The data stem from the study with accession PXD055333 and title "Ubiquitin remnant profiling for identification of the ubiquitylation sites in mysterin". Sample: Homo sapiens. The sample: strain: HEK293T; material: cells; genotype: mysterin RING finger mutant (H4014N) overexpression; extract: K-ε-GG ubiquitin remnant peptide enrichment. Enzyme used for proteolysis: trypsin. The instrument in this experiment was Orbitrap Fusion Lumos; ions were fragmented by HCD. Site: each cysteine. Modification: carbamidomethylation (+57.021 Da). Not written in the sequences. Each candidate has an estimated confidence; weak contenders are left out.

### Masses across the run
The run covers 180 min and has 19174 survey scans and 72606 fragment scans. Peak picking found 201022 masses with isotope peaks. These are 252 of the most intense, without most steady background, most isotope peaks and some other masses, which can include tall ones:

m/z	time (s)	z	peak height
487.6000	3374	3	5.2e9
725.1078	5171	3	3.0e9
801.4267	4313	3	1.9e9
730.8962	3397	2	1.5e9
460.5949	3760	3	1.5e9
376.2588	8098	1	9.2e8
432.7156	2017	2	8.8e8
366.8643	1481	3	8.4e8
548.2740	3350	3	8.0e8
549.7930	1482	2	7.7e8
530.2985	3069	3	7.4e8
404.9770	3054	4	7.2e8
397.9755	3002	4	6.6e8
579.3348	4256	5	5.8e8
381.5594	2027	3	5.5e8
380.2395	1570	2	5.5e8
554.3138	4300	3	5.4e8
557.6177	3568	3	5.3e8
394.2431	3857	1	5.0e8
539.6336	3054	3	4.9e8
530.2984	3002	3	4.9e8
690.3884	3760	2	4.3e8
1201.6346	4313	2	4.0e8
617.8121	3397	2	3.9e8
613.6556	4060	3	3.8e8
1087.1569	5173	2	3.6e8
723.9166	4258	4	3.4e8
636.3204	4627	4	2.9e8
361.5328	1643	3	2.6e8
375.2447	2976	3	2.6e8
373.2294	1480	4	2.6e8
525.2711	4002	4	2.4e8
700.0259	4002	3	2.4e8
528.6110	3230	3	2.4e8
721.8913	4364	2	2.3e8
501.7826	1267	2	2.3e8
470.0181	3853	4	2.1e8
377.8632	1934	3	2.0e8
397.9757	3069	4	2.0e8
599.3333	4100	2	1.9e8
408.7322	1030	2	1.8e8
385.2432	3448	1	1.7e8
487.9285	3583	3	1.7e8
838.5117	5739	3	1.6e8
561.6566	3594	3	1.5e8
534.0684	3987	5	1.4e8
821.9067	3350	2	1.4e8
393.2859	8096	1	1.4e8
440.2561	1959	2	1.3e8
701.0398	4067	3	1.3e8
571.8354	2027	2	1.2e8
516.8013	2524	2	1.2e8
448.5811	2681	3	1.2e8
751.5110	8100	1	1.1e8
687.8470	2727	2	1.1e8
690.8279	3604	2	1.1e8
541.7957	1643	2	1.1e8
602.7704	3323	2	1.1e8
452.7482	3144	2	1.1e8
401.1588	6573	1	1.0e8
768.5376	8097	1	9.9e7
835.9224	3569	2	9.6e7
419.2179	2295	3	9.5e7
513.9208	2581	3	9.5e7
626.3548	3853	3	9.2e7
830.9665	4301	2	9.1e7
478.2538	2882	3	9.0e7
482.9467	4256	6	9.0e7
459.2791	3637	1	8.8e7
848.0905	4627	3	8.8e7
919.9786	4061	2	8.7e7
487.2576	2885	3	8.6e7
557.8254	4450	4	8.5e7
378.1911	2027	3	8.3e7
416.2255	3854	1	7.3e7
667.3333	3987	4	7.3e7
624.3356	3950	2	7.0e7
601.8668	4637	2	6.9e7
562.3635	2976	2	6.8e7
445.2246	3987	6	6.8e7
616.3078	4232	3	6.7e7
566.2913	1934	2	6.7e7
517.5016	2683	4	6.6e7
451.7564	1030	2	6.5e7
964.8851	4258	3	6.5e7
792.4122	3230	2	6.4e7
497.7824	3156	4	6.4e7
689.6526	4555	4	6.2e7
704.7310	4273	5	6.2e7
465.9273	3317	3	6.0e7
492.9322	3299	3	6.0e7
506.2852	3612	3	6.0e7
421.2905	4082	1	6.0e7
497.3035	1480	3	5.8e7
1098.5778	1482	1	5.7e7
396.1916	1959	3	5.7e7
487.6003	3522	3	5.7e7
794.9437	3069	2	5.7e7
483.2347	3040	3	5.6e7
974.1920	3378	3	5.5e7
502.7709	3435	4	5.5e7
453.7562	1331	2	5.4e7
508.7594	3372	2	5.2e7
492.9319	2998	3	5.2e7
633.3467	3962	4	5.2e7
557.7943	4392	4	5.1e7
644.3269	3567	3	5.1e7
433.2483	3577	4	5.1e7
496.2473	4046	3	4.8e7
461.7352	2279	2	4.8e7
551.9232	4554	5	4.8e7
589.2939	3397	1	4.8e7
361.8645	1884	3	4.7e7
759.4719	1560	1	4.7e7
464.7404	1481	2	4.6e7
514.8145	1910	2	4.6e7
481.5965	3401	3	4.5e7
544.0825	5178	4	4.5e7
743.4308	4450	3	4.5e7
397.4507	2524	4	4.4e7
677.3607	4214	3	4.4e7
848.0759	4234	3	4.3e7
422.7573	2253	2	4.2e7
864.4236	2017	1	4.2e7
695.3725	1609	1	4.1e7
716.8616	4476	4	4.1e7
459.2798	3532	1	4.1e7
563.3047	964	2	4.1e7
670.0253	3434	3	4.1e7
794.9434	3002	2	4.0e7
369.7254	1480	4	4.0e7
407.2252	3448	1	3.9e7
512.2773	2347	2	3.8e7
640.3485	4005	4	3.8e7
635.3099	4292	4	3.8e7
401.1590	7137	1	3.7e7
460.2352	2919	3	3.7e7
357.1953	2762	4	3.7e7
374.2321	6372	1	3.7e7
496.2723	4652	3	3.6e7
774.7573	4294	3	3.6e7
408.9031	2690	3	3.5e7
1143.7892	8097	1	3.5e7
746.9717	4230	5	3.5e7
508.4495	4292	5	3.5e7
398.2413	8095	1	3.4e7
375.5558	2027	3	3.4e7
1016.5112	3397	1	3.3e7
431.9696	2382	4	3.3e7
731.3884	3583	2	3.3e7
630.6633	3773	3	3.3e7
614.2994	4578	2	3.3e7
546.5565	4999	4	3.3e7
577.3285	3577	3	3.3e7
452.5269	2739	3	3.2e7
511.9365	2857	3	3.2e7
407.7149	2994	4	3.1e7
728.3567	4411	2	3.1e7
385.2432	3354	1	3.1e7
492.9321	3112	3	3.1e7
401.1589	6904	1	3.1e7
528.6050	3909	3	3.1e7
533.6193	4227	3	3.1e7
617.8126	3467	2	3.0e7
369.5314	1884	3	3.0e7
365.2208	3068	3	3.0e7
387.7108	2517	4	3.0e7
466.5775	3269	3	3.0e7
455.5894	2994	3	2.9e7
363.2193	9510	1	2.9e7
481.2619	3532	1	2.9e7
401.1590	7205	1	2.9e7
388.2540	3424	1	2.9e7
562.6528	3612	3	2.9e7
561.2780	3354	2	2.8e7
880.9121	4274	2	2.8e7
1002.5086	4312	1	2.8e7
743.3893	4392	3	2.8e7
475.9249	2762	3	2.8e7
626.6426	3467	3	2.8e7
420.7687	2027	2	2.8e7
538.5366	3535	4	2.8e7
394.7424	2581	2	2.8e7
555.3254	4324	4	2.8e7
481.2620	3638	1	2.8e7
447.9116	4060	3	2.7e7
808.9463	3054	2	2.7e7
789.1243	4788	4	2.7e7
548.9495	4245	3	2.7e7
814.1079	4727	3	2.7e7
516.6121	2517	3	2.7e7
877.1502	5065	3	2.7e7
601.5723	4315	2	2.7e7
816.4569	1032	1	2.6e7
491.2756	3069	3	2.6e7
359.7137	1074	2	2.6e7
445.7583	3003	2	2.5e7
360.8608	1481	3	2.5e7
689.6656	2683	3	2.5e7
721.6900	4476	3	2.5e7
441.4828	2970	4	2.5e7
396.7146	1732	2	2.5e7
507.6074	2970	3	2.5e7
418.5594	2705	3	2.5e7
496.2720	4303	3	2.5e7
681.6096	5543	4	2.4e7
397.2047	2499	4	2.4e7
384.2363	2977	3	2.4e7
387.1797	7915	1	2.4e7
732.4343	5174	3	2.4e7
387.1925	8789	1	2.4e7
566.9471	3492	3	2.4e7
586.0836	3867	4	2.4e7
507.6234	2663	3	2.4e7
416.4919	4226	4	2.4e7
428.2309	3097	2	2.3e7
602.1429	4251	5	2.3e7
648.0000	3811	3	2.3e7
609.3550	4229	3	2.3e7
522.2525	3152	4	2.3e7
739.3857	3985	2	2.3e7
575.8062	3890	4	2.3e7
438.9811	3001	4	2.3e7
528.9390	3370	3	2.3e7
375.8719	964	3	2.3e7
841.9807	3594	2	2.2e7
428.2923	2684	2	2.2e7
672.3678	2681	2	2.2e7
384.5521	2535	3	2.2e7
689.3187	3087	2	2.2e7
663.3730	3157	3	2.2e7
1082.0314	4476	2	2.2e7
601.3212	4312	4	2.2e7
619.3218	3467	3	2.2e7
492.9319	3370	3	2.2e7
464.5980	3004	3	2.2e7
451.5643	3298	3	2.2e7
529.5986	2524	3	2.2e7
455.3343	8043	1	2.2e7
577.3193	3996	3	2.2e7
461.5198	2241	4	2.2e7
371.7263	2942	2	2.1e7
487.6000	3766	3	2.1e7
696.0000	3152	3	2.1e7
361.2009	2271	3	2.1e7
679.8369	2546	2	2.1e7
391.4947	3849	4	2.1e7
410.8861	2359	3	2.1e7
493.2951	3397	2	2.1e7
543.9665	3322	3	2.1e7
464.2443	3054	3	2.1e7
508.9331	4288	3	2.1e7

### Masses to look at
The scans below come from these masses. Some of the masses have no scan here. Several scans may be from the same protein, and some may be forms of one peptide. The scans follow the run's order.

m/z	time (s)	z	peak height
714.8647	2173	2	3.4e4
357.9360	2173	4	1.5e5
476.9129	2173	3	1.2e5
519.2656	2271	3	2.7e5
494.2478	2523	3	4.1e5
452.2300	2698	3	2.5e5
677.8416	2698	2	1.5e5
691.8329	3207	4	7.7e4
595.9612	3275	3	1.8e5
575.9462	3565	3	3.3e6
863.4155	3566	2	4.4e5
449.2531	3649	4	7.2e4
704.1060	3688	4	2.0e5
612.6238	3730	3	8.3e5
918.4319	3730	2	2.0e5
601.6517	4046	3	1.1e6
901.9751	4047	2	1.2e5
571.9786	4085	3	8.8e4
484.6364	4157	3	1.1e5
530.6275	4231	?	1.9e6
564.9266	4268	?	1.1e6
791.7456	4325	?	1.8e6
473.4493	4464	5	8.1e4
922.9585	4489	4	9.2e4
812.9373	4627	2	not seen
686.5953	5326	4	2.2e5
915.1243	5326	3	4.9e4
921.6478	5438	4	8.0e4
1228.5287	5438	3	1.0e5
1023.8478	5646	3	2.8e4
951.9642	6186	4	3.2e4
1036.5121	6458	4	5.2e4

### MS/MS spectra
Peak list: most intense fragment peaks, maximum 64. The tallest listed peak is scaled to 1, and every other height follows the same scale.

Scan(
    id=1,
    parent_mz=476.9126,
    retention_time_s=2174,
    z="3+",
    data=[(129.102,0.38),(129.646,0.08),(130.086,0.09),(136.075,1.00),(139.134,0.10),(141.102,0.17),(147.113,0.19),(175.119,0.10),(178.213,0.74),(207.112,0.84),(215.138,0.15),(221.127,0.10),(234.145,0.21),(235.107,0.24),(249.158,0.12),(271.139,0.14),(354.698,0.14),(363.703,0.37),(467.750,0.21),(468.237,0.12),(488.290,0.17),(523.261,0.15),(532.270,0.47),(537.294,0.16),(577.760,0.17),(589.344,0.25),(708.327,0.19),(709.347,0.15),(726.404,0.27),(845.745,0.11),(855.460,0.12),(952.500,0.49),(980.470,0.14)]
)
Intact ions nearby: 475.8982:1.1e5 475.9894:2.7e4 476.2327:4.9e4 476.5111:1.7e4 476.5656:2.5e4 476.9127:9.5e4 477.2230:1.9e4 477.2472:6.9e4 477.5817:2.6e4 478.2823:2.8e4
Annotated peaks: 136.08: immonium Y, 207.11: a2, 952.50: y7, 532.27: y8-H2O^2, 363.70: y5^2, 726.40: y5, 589.34: y4, 235.11: b2, 467.75: y7-H2O^2, 488.29: y3, 354.70: y5-H2O^2, 855.46: y6, 468.24: y7-NH3^2, 175.12: y1
Ranked matches:
  AYLEPEHTK(gg)AR (0.99)
Source protein: MOB kinase activator 2 (MOB2, Q70IA6)

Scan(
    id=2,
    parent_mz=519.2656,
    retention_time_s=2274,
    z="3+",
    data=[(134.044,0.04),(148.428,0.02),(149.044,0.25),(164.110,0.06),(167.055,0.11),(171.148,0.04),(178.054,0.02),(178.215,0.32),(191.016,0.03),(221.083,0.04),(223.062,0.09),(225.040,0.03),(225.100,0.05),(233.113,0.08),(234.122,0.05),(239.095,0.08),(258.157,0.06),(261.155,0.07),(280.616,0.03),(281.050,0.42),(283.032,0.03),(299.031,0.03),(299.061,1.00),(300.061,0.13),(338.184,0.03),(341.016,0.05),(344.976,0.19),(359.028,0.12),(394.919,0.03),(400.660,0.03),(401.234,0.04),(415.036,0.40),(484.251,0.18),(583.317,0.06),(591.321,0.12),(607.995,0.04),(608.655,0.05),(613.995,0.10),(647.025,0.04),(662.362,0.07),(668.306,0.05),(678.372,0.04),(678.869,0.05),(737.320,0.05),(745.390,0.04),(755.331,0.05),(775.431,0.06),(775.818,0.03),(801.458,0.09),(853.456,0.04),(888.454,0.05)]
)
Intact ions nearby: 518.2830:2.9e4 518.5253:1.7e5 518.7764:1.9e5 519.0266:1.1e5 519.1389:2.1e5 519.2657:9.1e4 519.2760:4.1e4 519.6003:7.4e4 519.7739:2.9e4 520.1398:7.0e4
Annotated peaks: 591.32: y4, 801.46: y6, 668.31: b6, 755.33: b7, 737.32: b7-H2O, 225.10: b2, 401.23: y6^2, 338.18: b3
Ranked matches:
  SHISDQSPLSSK(gg)R (0.90)
Source protein: Lamina-associated polypeptide 2, isoform alpha (TMPO, P42166)

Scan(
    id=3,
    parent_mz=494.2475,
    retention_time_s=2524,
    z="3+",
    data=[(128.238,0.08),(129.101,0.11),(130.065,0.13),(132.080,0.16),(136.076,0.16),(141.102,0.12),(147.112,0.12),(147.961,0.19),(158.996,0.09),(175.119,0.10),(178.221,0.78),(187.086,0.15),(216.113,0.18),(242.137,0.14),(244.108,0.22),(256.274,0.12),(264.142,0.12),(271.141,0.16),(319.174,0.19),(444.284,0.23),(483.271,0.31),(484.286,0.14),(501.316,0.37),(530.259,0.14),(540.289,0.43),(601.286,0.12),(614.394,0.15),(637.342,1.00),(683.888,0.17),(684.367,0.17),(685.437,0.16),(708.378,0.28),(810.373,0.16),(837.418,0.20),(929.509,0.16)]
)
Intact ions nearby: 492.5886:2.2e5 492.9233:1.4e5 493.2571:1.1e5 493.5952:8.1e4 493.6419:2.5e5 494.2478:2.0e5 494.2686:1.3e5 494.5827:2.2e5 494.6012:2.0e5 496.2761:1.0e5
Annotated peaks: 637.34: y6, 540.29: y5, 483.27: y4, 708.38: y7, 244.11: b2, 837.42: y8, 319.17: y6^2, 216.11: a2, 242.14: y4^2, 530.26: internal TGK(gg)E, 175.12: y1
Ranked matches:
  GWTGK(gg)EAPGPNPR (0.99)
Source protein: MTOR-associated protein MEAK7 (MEAK7, Q6P9B6)

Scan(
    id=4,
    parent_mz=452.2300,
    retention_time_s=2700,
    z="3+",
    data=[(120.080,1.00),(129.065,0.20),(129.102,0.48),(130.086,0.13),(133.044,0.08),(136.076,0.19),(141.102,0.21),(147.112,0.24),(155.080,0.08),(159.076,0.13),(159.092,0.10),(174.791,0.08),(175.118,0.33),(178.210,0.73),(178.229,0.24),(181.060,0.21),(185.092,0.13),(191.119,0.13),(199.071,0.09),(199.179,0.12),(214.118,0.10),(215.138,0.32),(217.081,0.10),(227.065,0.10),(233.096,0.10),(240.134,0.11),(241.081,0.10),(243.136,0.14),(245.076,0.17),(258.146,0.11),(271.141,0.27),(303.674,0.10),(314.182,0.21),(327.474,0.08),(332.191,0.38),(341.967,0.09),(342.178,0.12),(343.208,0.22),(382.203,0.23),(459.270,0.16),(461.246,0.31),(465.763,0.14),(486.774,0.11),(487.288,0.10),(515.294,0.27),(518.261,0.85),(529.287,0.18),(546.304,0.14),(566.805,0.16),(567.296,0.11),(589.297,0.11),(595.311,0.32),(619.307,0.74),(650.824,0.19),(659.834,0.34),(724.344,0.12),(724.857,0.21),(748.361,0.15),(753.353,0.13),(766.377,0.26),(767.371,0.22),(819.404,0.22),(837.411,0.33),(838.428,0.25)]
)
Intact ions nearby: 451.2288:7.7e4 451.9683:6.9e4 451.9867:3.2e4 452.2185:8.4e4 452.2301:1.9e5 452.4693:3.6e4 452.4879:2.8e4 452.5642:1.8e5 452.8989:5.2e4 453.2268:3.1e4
Annotated peaks: 120.08: immonium F, 518.26: y5, 619.31: y6, 129.10: y1-H2O, 332.19: y3, 837.41: b7, 461.25: internal AFK(gg), 766.38: y7, 147.11: y1, 819.40: b7-H2O, 314.18: y3-H2O, 129.07: b2, 748.36: y7-H2O, 130.09: y1-NH3, 258.15: y2-NH3
Ranked matches:
  GAFK(gg)AFTGEGQK (0.99)
Source protein: NSFL1 cofactor p47 (NSFL1C, Q9UNZ2)

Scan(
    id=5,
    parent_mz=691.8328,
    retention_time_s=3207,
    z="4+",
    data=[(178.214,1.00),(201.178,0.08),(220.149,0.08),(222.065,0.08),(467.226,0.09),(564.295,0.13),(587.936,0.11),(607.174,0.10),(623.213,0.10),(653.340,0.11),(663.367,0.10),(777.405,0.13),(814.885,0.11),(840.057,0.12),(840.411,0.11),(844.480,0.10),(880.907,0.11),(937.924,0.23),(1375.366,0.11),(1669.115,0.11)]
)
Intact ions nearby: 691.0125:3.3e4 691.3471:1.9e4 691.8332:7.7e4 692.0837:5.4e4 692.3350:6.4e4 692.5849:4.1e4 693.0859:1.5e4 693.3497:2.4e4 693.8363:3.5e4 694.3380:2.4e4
Annotated peaks: 937.92: y14^2, 564.30: b6, 777.41: b8, 814.89: y12^2, 663.37: b7
Ranked matches:
  LAHGGQVNLDMEDHRDEDFVK(gg)PK (0.55)
  LAHGGQVNLDMEDHRDEDFVKPK(gg) (0.05)
  something else (0.40)
Source protein: NSFL1 cofactor p47 (NSFL1C, Q9UNZ2), if the peptide is right

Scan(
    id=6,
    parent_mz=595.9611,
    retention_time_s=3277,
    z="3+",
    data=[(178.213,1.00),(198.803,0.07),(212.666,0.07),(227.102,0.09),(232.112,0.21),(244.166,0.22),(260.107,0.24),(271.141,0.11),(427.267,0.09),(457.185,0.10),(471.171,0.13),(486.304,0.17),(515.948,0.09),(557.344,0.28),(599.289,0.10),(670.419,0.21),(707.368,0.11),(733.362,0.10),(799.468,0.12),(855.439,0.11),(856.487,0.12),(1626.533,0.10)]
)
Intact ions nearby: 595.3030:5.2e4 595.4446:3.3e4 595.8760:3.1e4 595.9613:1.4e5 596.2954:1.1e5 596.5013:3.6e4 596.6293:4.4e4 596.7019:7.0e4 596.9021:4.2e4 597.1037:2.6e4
Annotated peaks: 557.34: y4, 260.11: b2, 244.17: y2, 232.11: a2, 670.42: y5, 486.30: y3, 471.17: internal PEED, 856.49: y7, 799.47: y6, 599.29: b5, 427.27: internal LAK(gg), 227.10: internal PE
Ranked matches:
  CVLPEEDSGELAK(gg)PK (0.99)
Source protein: Serine-threonine kinase receptor-associated protein (STRAP, Q9Y3F4)

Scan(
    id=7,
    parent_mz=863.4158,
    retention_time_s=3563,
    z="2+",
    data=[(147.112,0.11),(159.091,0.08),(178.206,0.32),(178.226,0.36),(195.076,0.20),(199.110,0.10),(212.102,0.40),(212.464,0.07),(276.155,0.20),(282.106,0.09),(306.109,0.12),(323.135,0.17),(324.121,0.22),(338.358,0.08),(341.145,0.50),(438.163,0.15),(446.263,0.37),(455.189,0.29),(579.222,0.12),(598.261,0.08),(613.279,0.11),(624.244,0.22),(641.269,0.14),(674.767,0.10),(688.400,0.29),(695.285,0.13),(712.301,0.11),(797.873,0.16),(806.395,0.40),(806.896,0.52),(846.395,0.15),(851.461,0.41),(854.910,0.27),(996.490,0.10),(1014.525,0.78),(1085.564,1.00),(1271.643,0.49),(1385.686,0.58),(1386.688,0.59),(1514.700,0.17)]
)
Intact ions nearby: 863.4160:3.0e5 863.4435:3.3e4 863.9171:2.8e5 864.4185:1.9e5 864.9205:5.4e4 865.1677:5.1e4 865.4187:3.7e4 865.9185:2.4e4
Annotated peaks: 1085.56: y8, 1014.53: y7, 1386.69: y10 M+1, 1385.69: y10, 806.90: y12^2 M+1, 341.15: b3, 1271.64: y9, 851.46: y6, 212.10: b2, 806.40: y12^2, 446.26: y4, 455.19: b4, 688.40: y5, 854.91: p-NH3^2, 324.12: b3-NH3, 624.24: b5-NH3, 195.08: b2-NH3, 276.16: y2, 323.14: b3-H2O, 797.87: y12-NH3^2, 438.16: b4-NH3, 641.27: b5, 695.29: b6-NH3, 712.30: b6, 147.11: y1, 598.26: internal PENWA, 159.09: immonium W
Ranked matches:
  NPENWAYYK(gg)GLEK (0.99)
Source protein: N-alpha-acetyltransferase 15, NatA auxiliary subunit (NAA15, Q9BXJ9)

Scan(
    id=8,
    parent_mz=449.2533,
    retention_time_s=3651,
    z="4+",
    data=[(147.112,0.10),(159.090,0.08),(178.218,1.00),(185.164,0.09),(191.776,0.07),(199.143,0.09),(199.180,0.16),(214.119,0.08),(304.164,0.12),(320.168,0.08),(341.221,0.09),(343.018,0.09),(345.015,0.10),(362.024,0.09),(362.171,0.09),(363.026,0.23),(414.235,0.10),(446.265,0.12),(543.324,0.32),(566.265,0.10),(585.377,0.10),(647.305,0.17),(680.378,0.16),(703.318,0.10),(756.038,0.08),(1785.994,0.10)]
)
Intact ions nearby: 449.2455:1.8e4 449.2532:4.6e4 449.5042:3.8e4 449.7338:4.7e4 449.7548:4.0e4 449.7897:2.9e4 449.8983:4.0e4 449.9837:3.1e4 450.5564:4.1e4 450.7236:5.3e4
Annotated peaks: 543.32: y4, 647.31: b6, 680.38: y5, 446.27: y3, 147.11: y1, 362.17: b3
Ranked matches:
  TPYLGDVAVVVHPGK(gg)K (0.90)
Source protein: Dihydropyrimidinase-related protein 5 (DPYSL5, Q9BPU6)

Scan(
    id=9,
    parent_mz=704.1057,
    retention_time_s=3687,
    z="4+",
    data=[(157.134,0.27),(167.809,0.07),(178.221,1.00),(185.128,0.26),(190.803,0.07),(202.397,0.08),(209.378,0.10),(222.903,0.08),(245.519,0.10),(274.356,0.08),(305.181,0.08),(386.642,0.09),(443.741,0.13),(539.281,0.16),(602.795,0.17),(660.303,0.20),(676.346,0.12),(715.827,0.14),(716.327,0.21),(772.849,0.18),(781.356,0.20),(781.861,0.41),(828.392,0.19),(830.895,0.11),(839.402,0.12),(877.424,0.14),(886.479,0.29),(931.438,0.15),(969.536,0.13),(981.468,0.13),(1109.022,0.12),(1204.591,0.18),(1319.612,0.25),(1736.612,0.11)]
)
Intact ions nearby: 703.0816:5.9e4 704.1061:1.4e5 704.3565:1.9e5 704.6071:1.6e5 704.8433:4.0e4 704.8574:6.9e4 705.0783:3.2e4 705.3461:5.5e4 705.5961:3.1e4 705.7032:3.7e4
Annotated peaks: no assignments
Ranked matches: no peptide assigned

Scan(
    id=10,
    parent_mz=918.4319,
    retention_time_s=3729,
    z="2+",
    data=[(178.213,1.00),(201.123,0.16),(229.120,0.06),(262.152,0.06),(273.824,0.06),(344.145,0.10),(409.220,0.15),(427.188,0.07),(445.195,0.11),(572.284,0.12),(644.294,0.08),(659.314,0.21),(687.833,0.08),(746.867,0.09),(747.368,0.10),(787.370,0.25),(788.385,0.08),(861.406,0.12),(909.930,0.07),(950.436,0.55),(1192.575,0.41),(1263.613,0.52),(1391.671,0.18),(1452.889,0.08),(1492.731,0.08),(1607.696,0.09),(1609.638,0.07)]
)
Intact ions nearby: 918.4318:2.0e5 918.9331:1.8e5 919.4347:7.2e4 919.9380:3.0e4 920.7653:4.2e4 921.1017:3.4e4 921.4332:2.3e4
Annotated peaks: 950.44: y7, 1263.61: y9, 1192.58: y8, 787.37: y6, 659.31: y5, 1391.67: y10, 201.12: a2, 409.22: y3, 572.28: y4, 445.20: b4, 344.15: b3, 747.37: y11^2 M+1, 746.87: y11^2, 1492.73: y11, 644.29: b6, 687.83: y10-NH3^2, 909.93: p-NH3^2, 427.19: b4-H2O, 262.15: y2, 229.12: b2
Ranked matches:
  DIDTQAK(gg)YQSYFSR (0.99)
Source protein: Deubiquitinase MYSM1 (MYSM1, Q5VVJ2)

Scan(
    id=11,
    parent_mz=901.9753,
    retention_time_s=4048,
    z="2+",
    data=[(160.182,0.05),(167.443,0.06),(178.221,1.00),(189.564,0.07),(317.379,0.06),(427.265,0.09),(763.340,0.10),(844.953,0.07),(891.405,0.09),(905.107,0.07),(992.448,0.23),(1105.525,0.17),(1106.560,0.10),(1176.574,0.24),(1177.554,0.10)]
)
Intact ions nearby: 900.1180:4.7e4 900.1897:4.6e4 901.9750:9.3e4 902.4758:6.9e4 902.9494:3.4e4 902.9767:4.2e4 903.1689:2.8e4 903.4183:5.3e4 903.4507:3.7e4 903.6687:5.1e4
Annotated peaks: 1176.57: y10, 992.45: y8, 1105.53: y9, 763.34: y6, 891.41: y7, 427.27: internal K(gg)AL
Ranked matches:
  IGLTK(gg)ALTQMEEAQR (0.90)
Source protein: Outer kinetochore KNL1 complex subunit ZWINT (ZWINT, O95229)

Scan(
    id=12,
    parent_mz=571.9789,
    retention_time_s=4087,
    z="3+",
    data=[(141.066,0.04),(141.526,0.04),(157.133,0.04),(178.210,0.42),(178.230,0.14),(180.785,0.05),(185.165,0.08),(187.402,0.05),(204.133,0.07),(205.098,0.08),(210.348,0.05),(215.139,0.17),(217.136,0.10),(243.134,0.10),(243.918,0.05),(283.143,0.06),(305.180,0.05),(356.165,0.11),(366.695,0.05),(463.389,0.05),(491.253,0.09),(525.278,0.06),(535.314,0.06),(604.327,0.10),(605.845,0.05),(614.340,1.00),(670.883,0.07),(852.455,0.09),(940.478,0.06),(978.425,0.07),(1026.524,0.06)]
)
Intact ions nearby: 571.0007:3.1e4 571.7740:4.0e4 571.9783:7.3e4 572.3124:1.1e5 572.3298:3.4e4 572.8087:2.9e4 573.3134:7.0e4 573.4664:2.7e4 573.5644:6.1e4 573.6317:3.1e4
Annotated peaks: 614.34: y12^2, 215.14: a2, 356.17: b3-H2O, 243.13: b2, 604.33: y6, 491.25: y5, 204.13: y2, 670.88: y13^2, 525.28: internal PGGAK(gg), 283.14: internal PGGA, 305.18: y3
Ranked matches:
  ELMIPGGAK(gg)VIDATGK (0.90)
Source protein: Dihydropyrimidinase-related protein 5 (DPYSL5, Q9BPU6)

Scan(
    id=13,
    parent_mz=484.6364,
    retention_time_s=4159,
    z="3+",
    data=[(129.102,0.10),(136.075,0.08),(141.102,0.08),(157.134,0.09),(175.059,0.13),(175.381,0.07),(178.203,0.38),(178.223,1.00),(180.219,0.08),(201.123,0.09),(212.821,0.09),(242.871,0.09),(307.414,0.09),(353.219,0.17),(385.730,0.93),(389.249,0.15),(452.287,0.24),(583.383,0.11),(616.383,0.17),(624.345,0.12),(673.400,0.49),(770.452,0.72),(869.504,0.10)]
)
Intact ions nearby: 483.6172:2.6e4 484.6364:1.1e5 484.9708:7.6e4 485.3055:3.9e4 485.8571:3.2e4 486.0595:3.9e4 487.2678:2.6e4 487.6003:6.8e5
Annotated peaks: 385.73: y7^2, 770.45: y7, 673.40: y6, 353.22: b4-H2O, 616.38: y5, 389.25: y2, 624.35: internal PGGGIK(gg), 583.38: b6, 129.10: y1-H2O, 201.12: internal LS
Ranked matches:
  LGLSLVVPGGGIK(gg)K (0.85)
  something else (0.15)
Source protein: Gamma-soluble NSF attachment protein (NAPG, Q99747)

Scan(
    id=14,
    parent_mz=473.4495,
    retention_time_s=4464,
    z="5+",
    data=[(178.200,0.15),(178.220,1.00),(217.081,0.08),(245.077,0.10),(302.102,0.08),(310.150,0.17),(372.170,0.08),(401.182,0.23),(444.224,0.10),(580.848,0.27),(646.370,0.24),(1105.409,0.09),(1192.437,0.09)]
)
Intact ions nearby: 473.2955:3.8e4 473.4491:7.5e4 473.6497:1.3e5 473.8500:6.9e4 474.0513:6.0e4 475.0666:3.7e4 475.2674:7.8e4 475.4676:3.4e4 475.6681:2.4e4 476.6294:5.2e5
Annotated peaks: 580.85: y9^2, 646.37: y10^2, 401.18: b3
Ranked matches:
  VWDAVSGDELMTLAHK(gg)HIVK (0.40)
  VWDAVSGDELMTLAHKHIVK(gg) (0.15)
  something else (0.45)
Source protein: Serine-threonine kinase receptor-associated protein (STRAP, Q9Y3F4), if the peptide is right

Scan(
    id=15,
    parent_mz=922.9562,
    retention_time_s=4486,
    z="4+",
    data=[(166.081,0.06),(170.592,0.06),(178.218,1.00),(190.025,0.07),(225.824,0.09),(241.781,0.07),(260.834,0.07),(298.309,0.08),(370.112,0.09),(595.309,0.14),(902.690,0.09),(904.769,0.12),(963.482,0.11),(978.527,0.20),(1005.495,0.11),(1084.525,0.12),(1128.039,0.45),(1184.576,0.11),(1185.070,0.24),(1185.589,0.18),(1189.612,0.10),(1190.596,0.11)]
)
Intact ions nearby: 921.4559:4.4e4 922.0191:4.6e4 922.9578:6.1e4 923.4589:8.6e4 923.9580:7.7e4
Annotated peaks: 1128.04: y18^2, 1185.07: y19^2 M+1, 978.53: b10, 595.31: b12^2, 1084.53: y17^2, 1184.58: y19^2, 1189.61: b12
Ranked matches:
  KPGPPVLSSDPNMLSNEEAGHHFEQMLK(gg)LSQR as its M+1 isotope (0.60)
  something else (0.40)
Source protein: Nuclear pore complex protein Nup155 (NUP155, O75694), if the peptide is right

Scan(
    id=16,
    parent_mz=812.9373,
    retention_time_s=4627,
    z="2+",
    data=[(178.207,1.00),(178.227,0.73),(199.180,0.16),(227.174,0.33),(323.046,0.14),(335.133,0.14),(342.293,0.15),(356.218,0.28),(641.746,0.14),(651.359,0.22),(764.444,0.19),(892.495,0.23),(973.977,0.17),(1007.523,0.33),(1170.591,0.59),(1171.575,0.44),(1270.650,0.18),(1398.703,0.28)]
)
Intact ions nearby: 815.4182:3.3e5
Annotated peaks: 1170.59: y8, 227.17: b2, 1007.52: y7, 356.22: b3, 1398.70: y10, 892.50: y6, 651.36: y4, 764.44: y5, 199.18: a2
Ranked matches:
  LLEVYDQLFK(gg)SR (0.99)
Source protein: Nuclear pore complex protein Nup155 (NUP155, O75694)

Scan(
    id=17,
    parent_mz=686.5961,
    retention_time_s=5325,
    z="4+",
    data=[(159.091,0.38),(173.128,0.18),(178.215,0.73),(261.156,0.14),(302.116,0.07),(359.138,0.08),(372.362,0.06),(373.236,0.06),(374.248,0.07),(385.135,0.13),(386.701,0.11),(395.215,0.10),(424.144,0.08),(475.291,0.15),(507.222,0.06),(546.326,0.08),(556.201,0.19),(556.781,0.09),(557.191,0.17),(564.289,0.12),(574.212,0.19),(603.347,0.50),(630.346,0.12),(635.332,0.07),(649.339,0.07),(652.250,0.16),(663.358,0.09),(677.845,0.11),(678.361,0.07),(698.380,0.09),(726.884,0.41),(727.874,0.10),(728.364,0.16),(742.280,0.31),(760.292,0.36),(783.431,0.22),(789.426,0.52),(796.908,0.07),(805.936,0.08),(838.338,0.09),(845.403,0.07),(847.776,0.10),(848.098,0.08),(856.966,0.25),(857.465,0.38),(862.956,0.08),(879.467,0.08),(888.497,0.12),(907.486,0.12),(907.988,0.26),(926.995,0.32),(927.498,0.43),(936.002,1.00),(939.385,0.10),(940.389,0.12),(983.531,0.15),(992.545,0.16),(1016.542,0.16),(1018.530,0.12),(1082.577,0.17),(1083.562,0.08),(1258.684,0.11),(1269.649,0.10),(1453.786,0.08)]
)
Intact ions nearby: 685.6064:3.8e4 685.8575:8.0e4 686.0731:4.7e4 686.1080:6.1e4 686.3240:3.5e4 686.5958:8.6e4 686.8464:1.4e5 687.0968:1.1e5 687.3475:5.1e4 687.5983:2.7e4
Annotated peaks: 936.00: y17^2, 789.43: y7, 603.35: y6, 927.50: y17-NH3^2, 726.88: y13^2, 159.09: immonium W, 857.47: y15^2 M+1, 760.29: b7, 927.00: y17-H2O^2, 742.28: b7-H2O, 907.99: y16^2 M+1, 856.97: y15^2, 783.43: y14^2, 556.20: b6-H2O, 574.21: b6, 557.19: b6-NH3, 992.55: y18^2, 1016.54: y10, 475.29: y4, 983.53: y18-H2O^2, 261.16: y2, 385.14: b4-NH3, 888.50: y8, 907.49: y16^2, 1258.68: y11, 386.70: y7-NH3^2, 395.22: y7^2, 698.38: y12^2, 359.14: internal GDW, 546.33: y5, 302.12: internal DW
Ranked matches:
  QGDTGDWIGTFLGHK(gg)GAVWGATLNK (0.99)
Source protein: Serine-threonine kinase receptor-associated protein (STRAP, Q9Y3F4)

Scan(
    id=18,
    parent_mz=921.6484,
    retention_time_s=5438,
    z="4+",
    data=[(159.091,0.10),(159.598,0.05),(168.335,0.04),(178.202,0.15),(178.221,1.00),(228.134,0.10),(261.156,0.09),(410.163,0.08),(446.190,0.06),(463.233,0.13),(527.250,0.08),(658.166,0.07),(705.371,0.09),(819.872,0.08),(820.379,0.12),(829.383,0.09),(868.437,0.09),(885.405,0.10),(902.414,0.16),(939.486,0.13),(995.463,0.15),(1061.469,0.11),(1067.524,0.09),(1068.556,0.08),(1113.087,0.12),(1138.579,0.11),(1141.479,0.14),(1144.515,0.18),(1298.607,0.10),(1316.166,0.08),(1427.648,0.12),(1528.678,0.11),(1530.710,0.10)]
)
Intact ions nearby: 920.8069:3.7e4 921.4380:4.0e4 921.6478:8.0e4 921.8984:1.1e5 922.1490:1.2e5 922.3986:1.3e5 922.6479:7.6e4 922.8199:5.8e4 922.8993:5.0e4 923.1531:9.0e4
Annotated peaks: 1144.52: b11, 902.41: y14^2, 995.46: y15^2, 463.23: y4, 939.49: y7, 1427.65: y11, 820.38: y13-NH3^2, 1138.58: y9, 1528.68: y12, 228.13: internal NL, 159.09: immonium W, 1298.61: y10, 868.44: y6, 1067.52: y8, 705.37: y5, 261.16: y2, 819.87: y13-H2O^2, 527.25: b6-H2O, 446.19: b5
Ranked matches:
  EGTSAVENLNEMQCMWFQTECAQAYK(gg)AMNK (0.90)
Source protein: N-alpha-acetyltransferase 15, NatA auxiliary subunit (NAA15, Q9BXJ9)

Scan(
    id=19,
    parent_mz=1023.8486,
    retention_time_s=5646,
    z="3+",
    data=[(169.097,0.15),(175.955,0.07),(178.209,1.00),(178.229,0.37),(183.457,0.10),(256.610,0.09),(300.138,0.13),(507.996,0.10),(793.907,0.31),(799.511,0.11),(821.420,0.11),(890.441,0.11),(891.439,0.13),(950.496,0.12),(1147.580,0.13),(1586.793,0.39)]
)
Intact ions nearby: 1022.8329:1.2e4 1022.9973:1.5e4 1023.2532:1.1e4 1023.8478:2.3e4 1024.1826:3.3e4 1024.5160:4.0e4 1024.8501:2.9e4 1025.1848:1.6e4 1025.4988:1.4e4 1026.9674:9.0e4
Annotated peaks: 1586.79: y13, 793.91: y13^2, 169.10: b2, 891.44: y8, 300.14: b3, 890.44: b9
Ranked matches:
  PAMAATSFILMTTFPNK(gg)ELADESQTLK (0.60)
  something else (0.40)
Source protein: NSFL1 cofactor p47 (NSFL1C, Q9UNZ2), if the peptide is right

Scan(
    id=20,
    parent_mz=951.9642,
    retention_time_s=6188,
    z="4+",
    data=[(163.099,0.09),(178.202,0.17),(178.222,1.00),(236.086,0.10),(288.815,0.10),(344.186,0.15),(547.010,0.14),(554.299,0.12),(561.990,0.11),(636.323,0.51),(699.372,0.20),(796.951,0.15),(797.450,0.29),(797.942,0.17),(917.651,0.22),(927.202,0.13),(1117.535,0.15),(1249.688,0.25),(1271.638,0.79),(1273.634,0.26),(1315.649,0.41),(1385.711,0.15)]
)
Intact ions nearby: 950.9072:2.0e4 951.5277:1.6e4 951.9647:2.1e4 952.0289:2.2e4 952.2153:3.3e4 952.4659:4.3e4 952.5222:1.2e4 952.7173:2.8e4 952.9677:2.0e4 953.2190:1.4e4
Annotated peaks: 1271.64: y11, 636.32: y11^2, 699.37: b6, 344.19: b3
Ranked matches:
  (ac)-STIQNLQSFDPFADATK(gg)GDDLLPAGTEDYIHIR (0.60)
  something else (0.40)
Source protein: Eukaryotic translation initiation factor 1b (EIF1B, O60739), if the peptide is right

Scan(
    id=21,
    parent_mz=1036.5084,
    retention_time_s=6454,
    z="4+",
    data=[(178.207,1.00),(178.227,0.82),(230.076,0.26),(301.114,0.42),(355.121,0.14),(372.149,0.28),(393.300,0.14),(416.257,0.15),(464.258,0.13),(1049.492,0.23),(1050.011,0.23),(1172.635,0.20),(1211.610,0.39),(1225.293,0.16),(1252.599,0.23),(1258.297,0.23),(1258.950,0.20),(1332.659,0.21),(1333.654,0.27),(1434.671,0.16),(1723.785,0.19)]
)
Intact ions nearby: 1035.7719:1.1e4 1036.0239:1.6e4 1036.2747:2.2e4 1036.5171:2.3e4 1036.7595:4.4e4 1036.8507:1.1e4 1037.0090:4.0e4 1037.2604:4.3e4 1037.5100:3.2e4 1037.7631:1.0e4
Annotated peaks: 301.11: b3, 372.15: b4, 1333.65: y10 M+1, 230.08: b2, 1049.49: y17^2, 1332.66: y10, 1172.64: y9, 416.26: y3, 355.12: b4-NH3
Ranked matches:
  DNAAVDGISLHLQDICPLLYSTDDAICSK(gg)ANELLQR (0.60)
  something else (0.40)
Source protein: Nuclear pore complex protein Nup155 (NUP155, O75694), if the peptide is right

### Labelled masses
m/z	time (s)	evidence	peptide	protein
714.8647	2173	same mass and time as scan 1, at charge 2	AYLEPEHTK(gg)AR	MOB2
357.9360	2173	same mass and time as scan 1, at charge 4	AYLEPEHTK(gg)AR	MOB2
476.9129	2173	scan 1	AYLEPEHTK(gg)AR	MOB2
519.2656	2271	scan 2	SHISDQSPLSSK(gg)R	TMPO
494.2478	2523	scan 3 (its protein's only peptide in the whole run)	GWTGK(gg)EAPGPNPR	MEAK7 (rests on one peptide)
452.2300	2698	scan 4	GAFK(gg)AFTGEGQK	NSFL1C
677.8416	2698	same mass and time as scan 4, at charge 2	GAFK(gg)AFTGEGQK	NSFL1C
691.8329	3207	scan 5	LAHGGQVNLDMEDHRDEDFVK(gg)PK (uncertain)	NSFL1C, if the peptide is right
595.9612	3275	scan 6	CVLPEEDSGELAK(gg)PK	STRAP
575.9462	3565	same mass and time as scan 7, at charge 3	NPENWAYYK(gg)GLEK	NAA15
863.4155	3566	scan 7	NPENWAYYK(gg)GLEK	NAA15
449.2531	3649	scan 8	TPYLGDVAVVVHPGK(gg)K	DPYSL5
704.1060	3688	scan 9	unknown	-
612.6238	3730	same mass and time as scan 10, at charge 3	DIDTQAK(gg)YQSYFSR	MYSM1
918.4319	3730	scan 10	DIDTQAK(gg)YQSYFSR	MYSM1
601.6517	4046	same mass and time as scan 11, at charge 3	IGLTK(gg)ALTQMEEAQR	ZWINT
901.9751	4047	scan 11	IGLTK(gg)ALTQMEEAQR	ZWINT
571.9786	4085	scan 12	ELMIPGGAK(gg)VIDATGK	DPYSL5
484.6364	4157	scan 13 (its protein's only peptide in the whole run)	LGLSLVVPGGGIK(gg)K	NAPG (rests on one peptide)
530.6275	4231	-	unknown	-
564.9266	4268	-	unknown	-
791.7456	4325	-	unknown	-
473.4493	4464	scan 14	VWDAVSGDELMTLAHK(gg)HIVK (only a guess)	STRAP, if the peptide is right
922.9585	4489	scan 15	KPGPPVLSSDPNMLSNEEAGHHFEQMLK(gg)LSQR as its M+1 isotope (uncertain)	NUP155, if the peptide is right
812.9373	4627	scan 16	LLEVYDQLFK(gg)SR	NUP155
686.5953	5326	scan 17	QGDTGDWIGTFLGHK(gg)GAVWGATLNK	STRAP
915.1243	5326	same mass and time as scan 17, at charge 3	QGDTGDWIGTFLGHK(gg)GAVWGATLNK	STRAP
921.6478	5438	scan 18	EGTSAVENLNEMQCMWFQTECAQAYK(gg)AMNK	NAA15
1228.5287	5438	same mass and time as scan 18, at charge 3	EGTSAVENLNEMQCMWFQTECAQAYK(gg)AMNK	NAA15
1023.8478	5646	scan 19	PAMAATSFILMTTFPNK(gg)ELADESQTLK (uncertain)	NSFL1C, if the peptide is right
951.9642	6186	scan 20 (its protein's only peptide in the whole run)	(ac)-STIQNLQSFDPFADATK(gg)GDDLLPAGTEDYIHIR (uncertain)	EIF1B, if the peptide is right (rests on one peptide)
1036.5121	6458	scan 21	DNAAVDGISLHLQDICPLLYSTDDAICSK(gg)ANELLQR (uncertain)	NUP155, if the peptide is right

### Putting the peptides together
- Scans 6 and 17: 2 peptides of Serine-threonine kinase receptor-associated protein (STRAP, Q9Y3F4). These scans cover residues 45-69 and 305-319 of its 350 residues. Scan 14 may belong here too.
- Scans 7 and 18: 2 peptides of N-alpha-acetyltransferase 15, NatA auxiliary subunit (NAA15, Q9BXJ9). These scans cover residues 254-266 and 471-500 of its 866 residues.
- Scans 8 and 12: 2 peptides of Dihydropyrimidinase-related protein 5 (DPYSL5, Q9BPU6). These scans cover residues 41-56 and 490-505 of its 564 residues.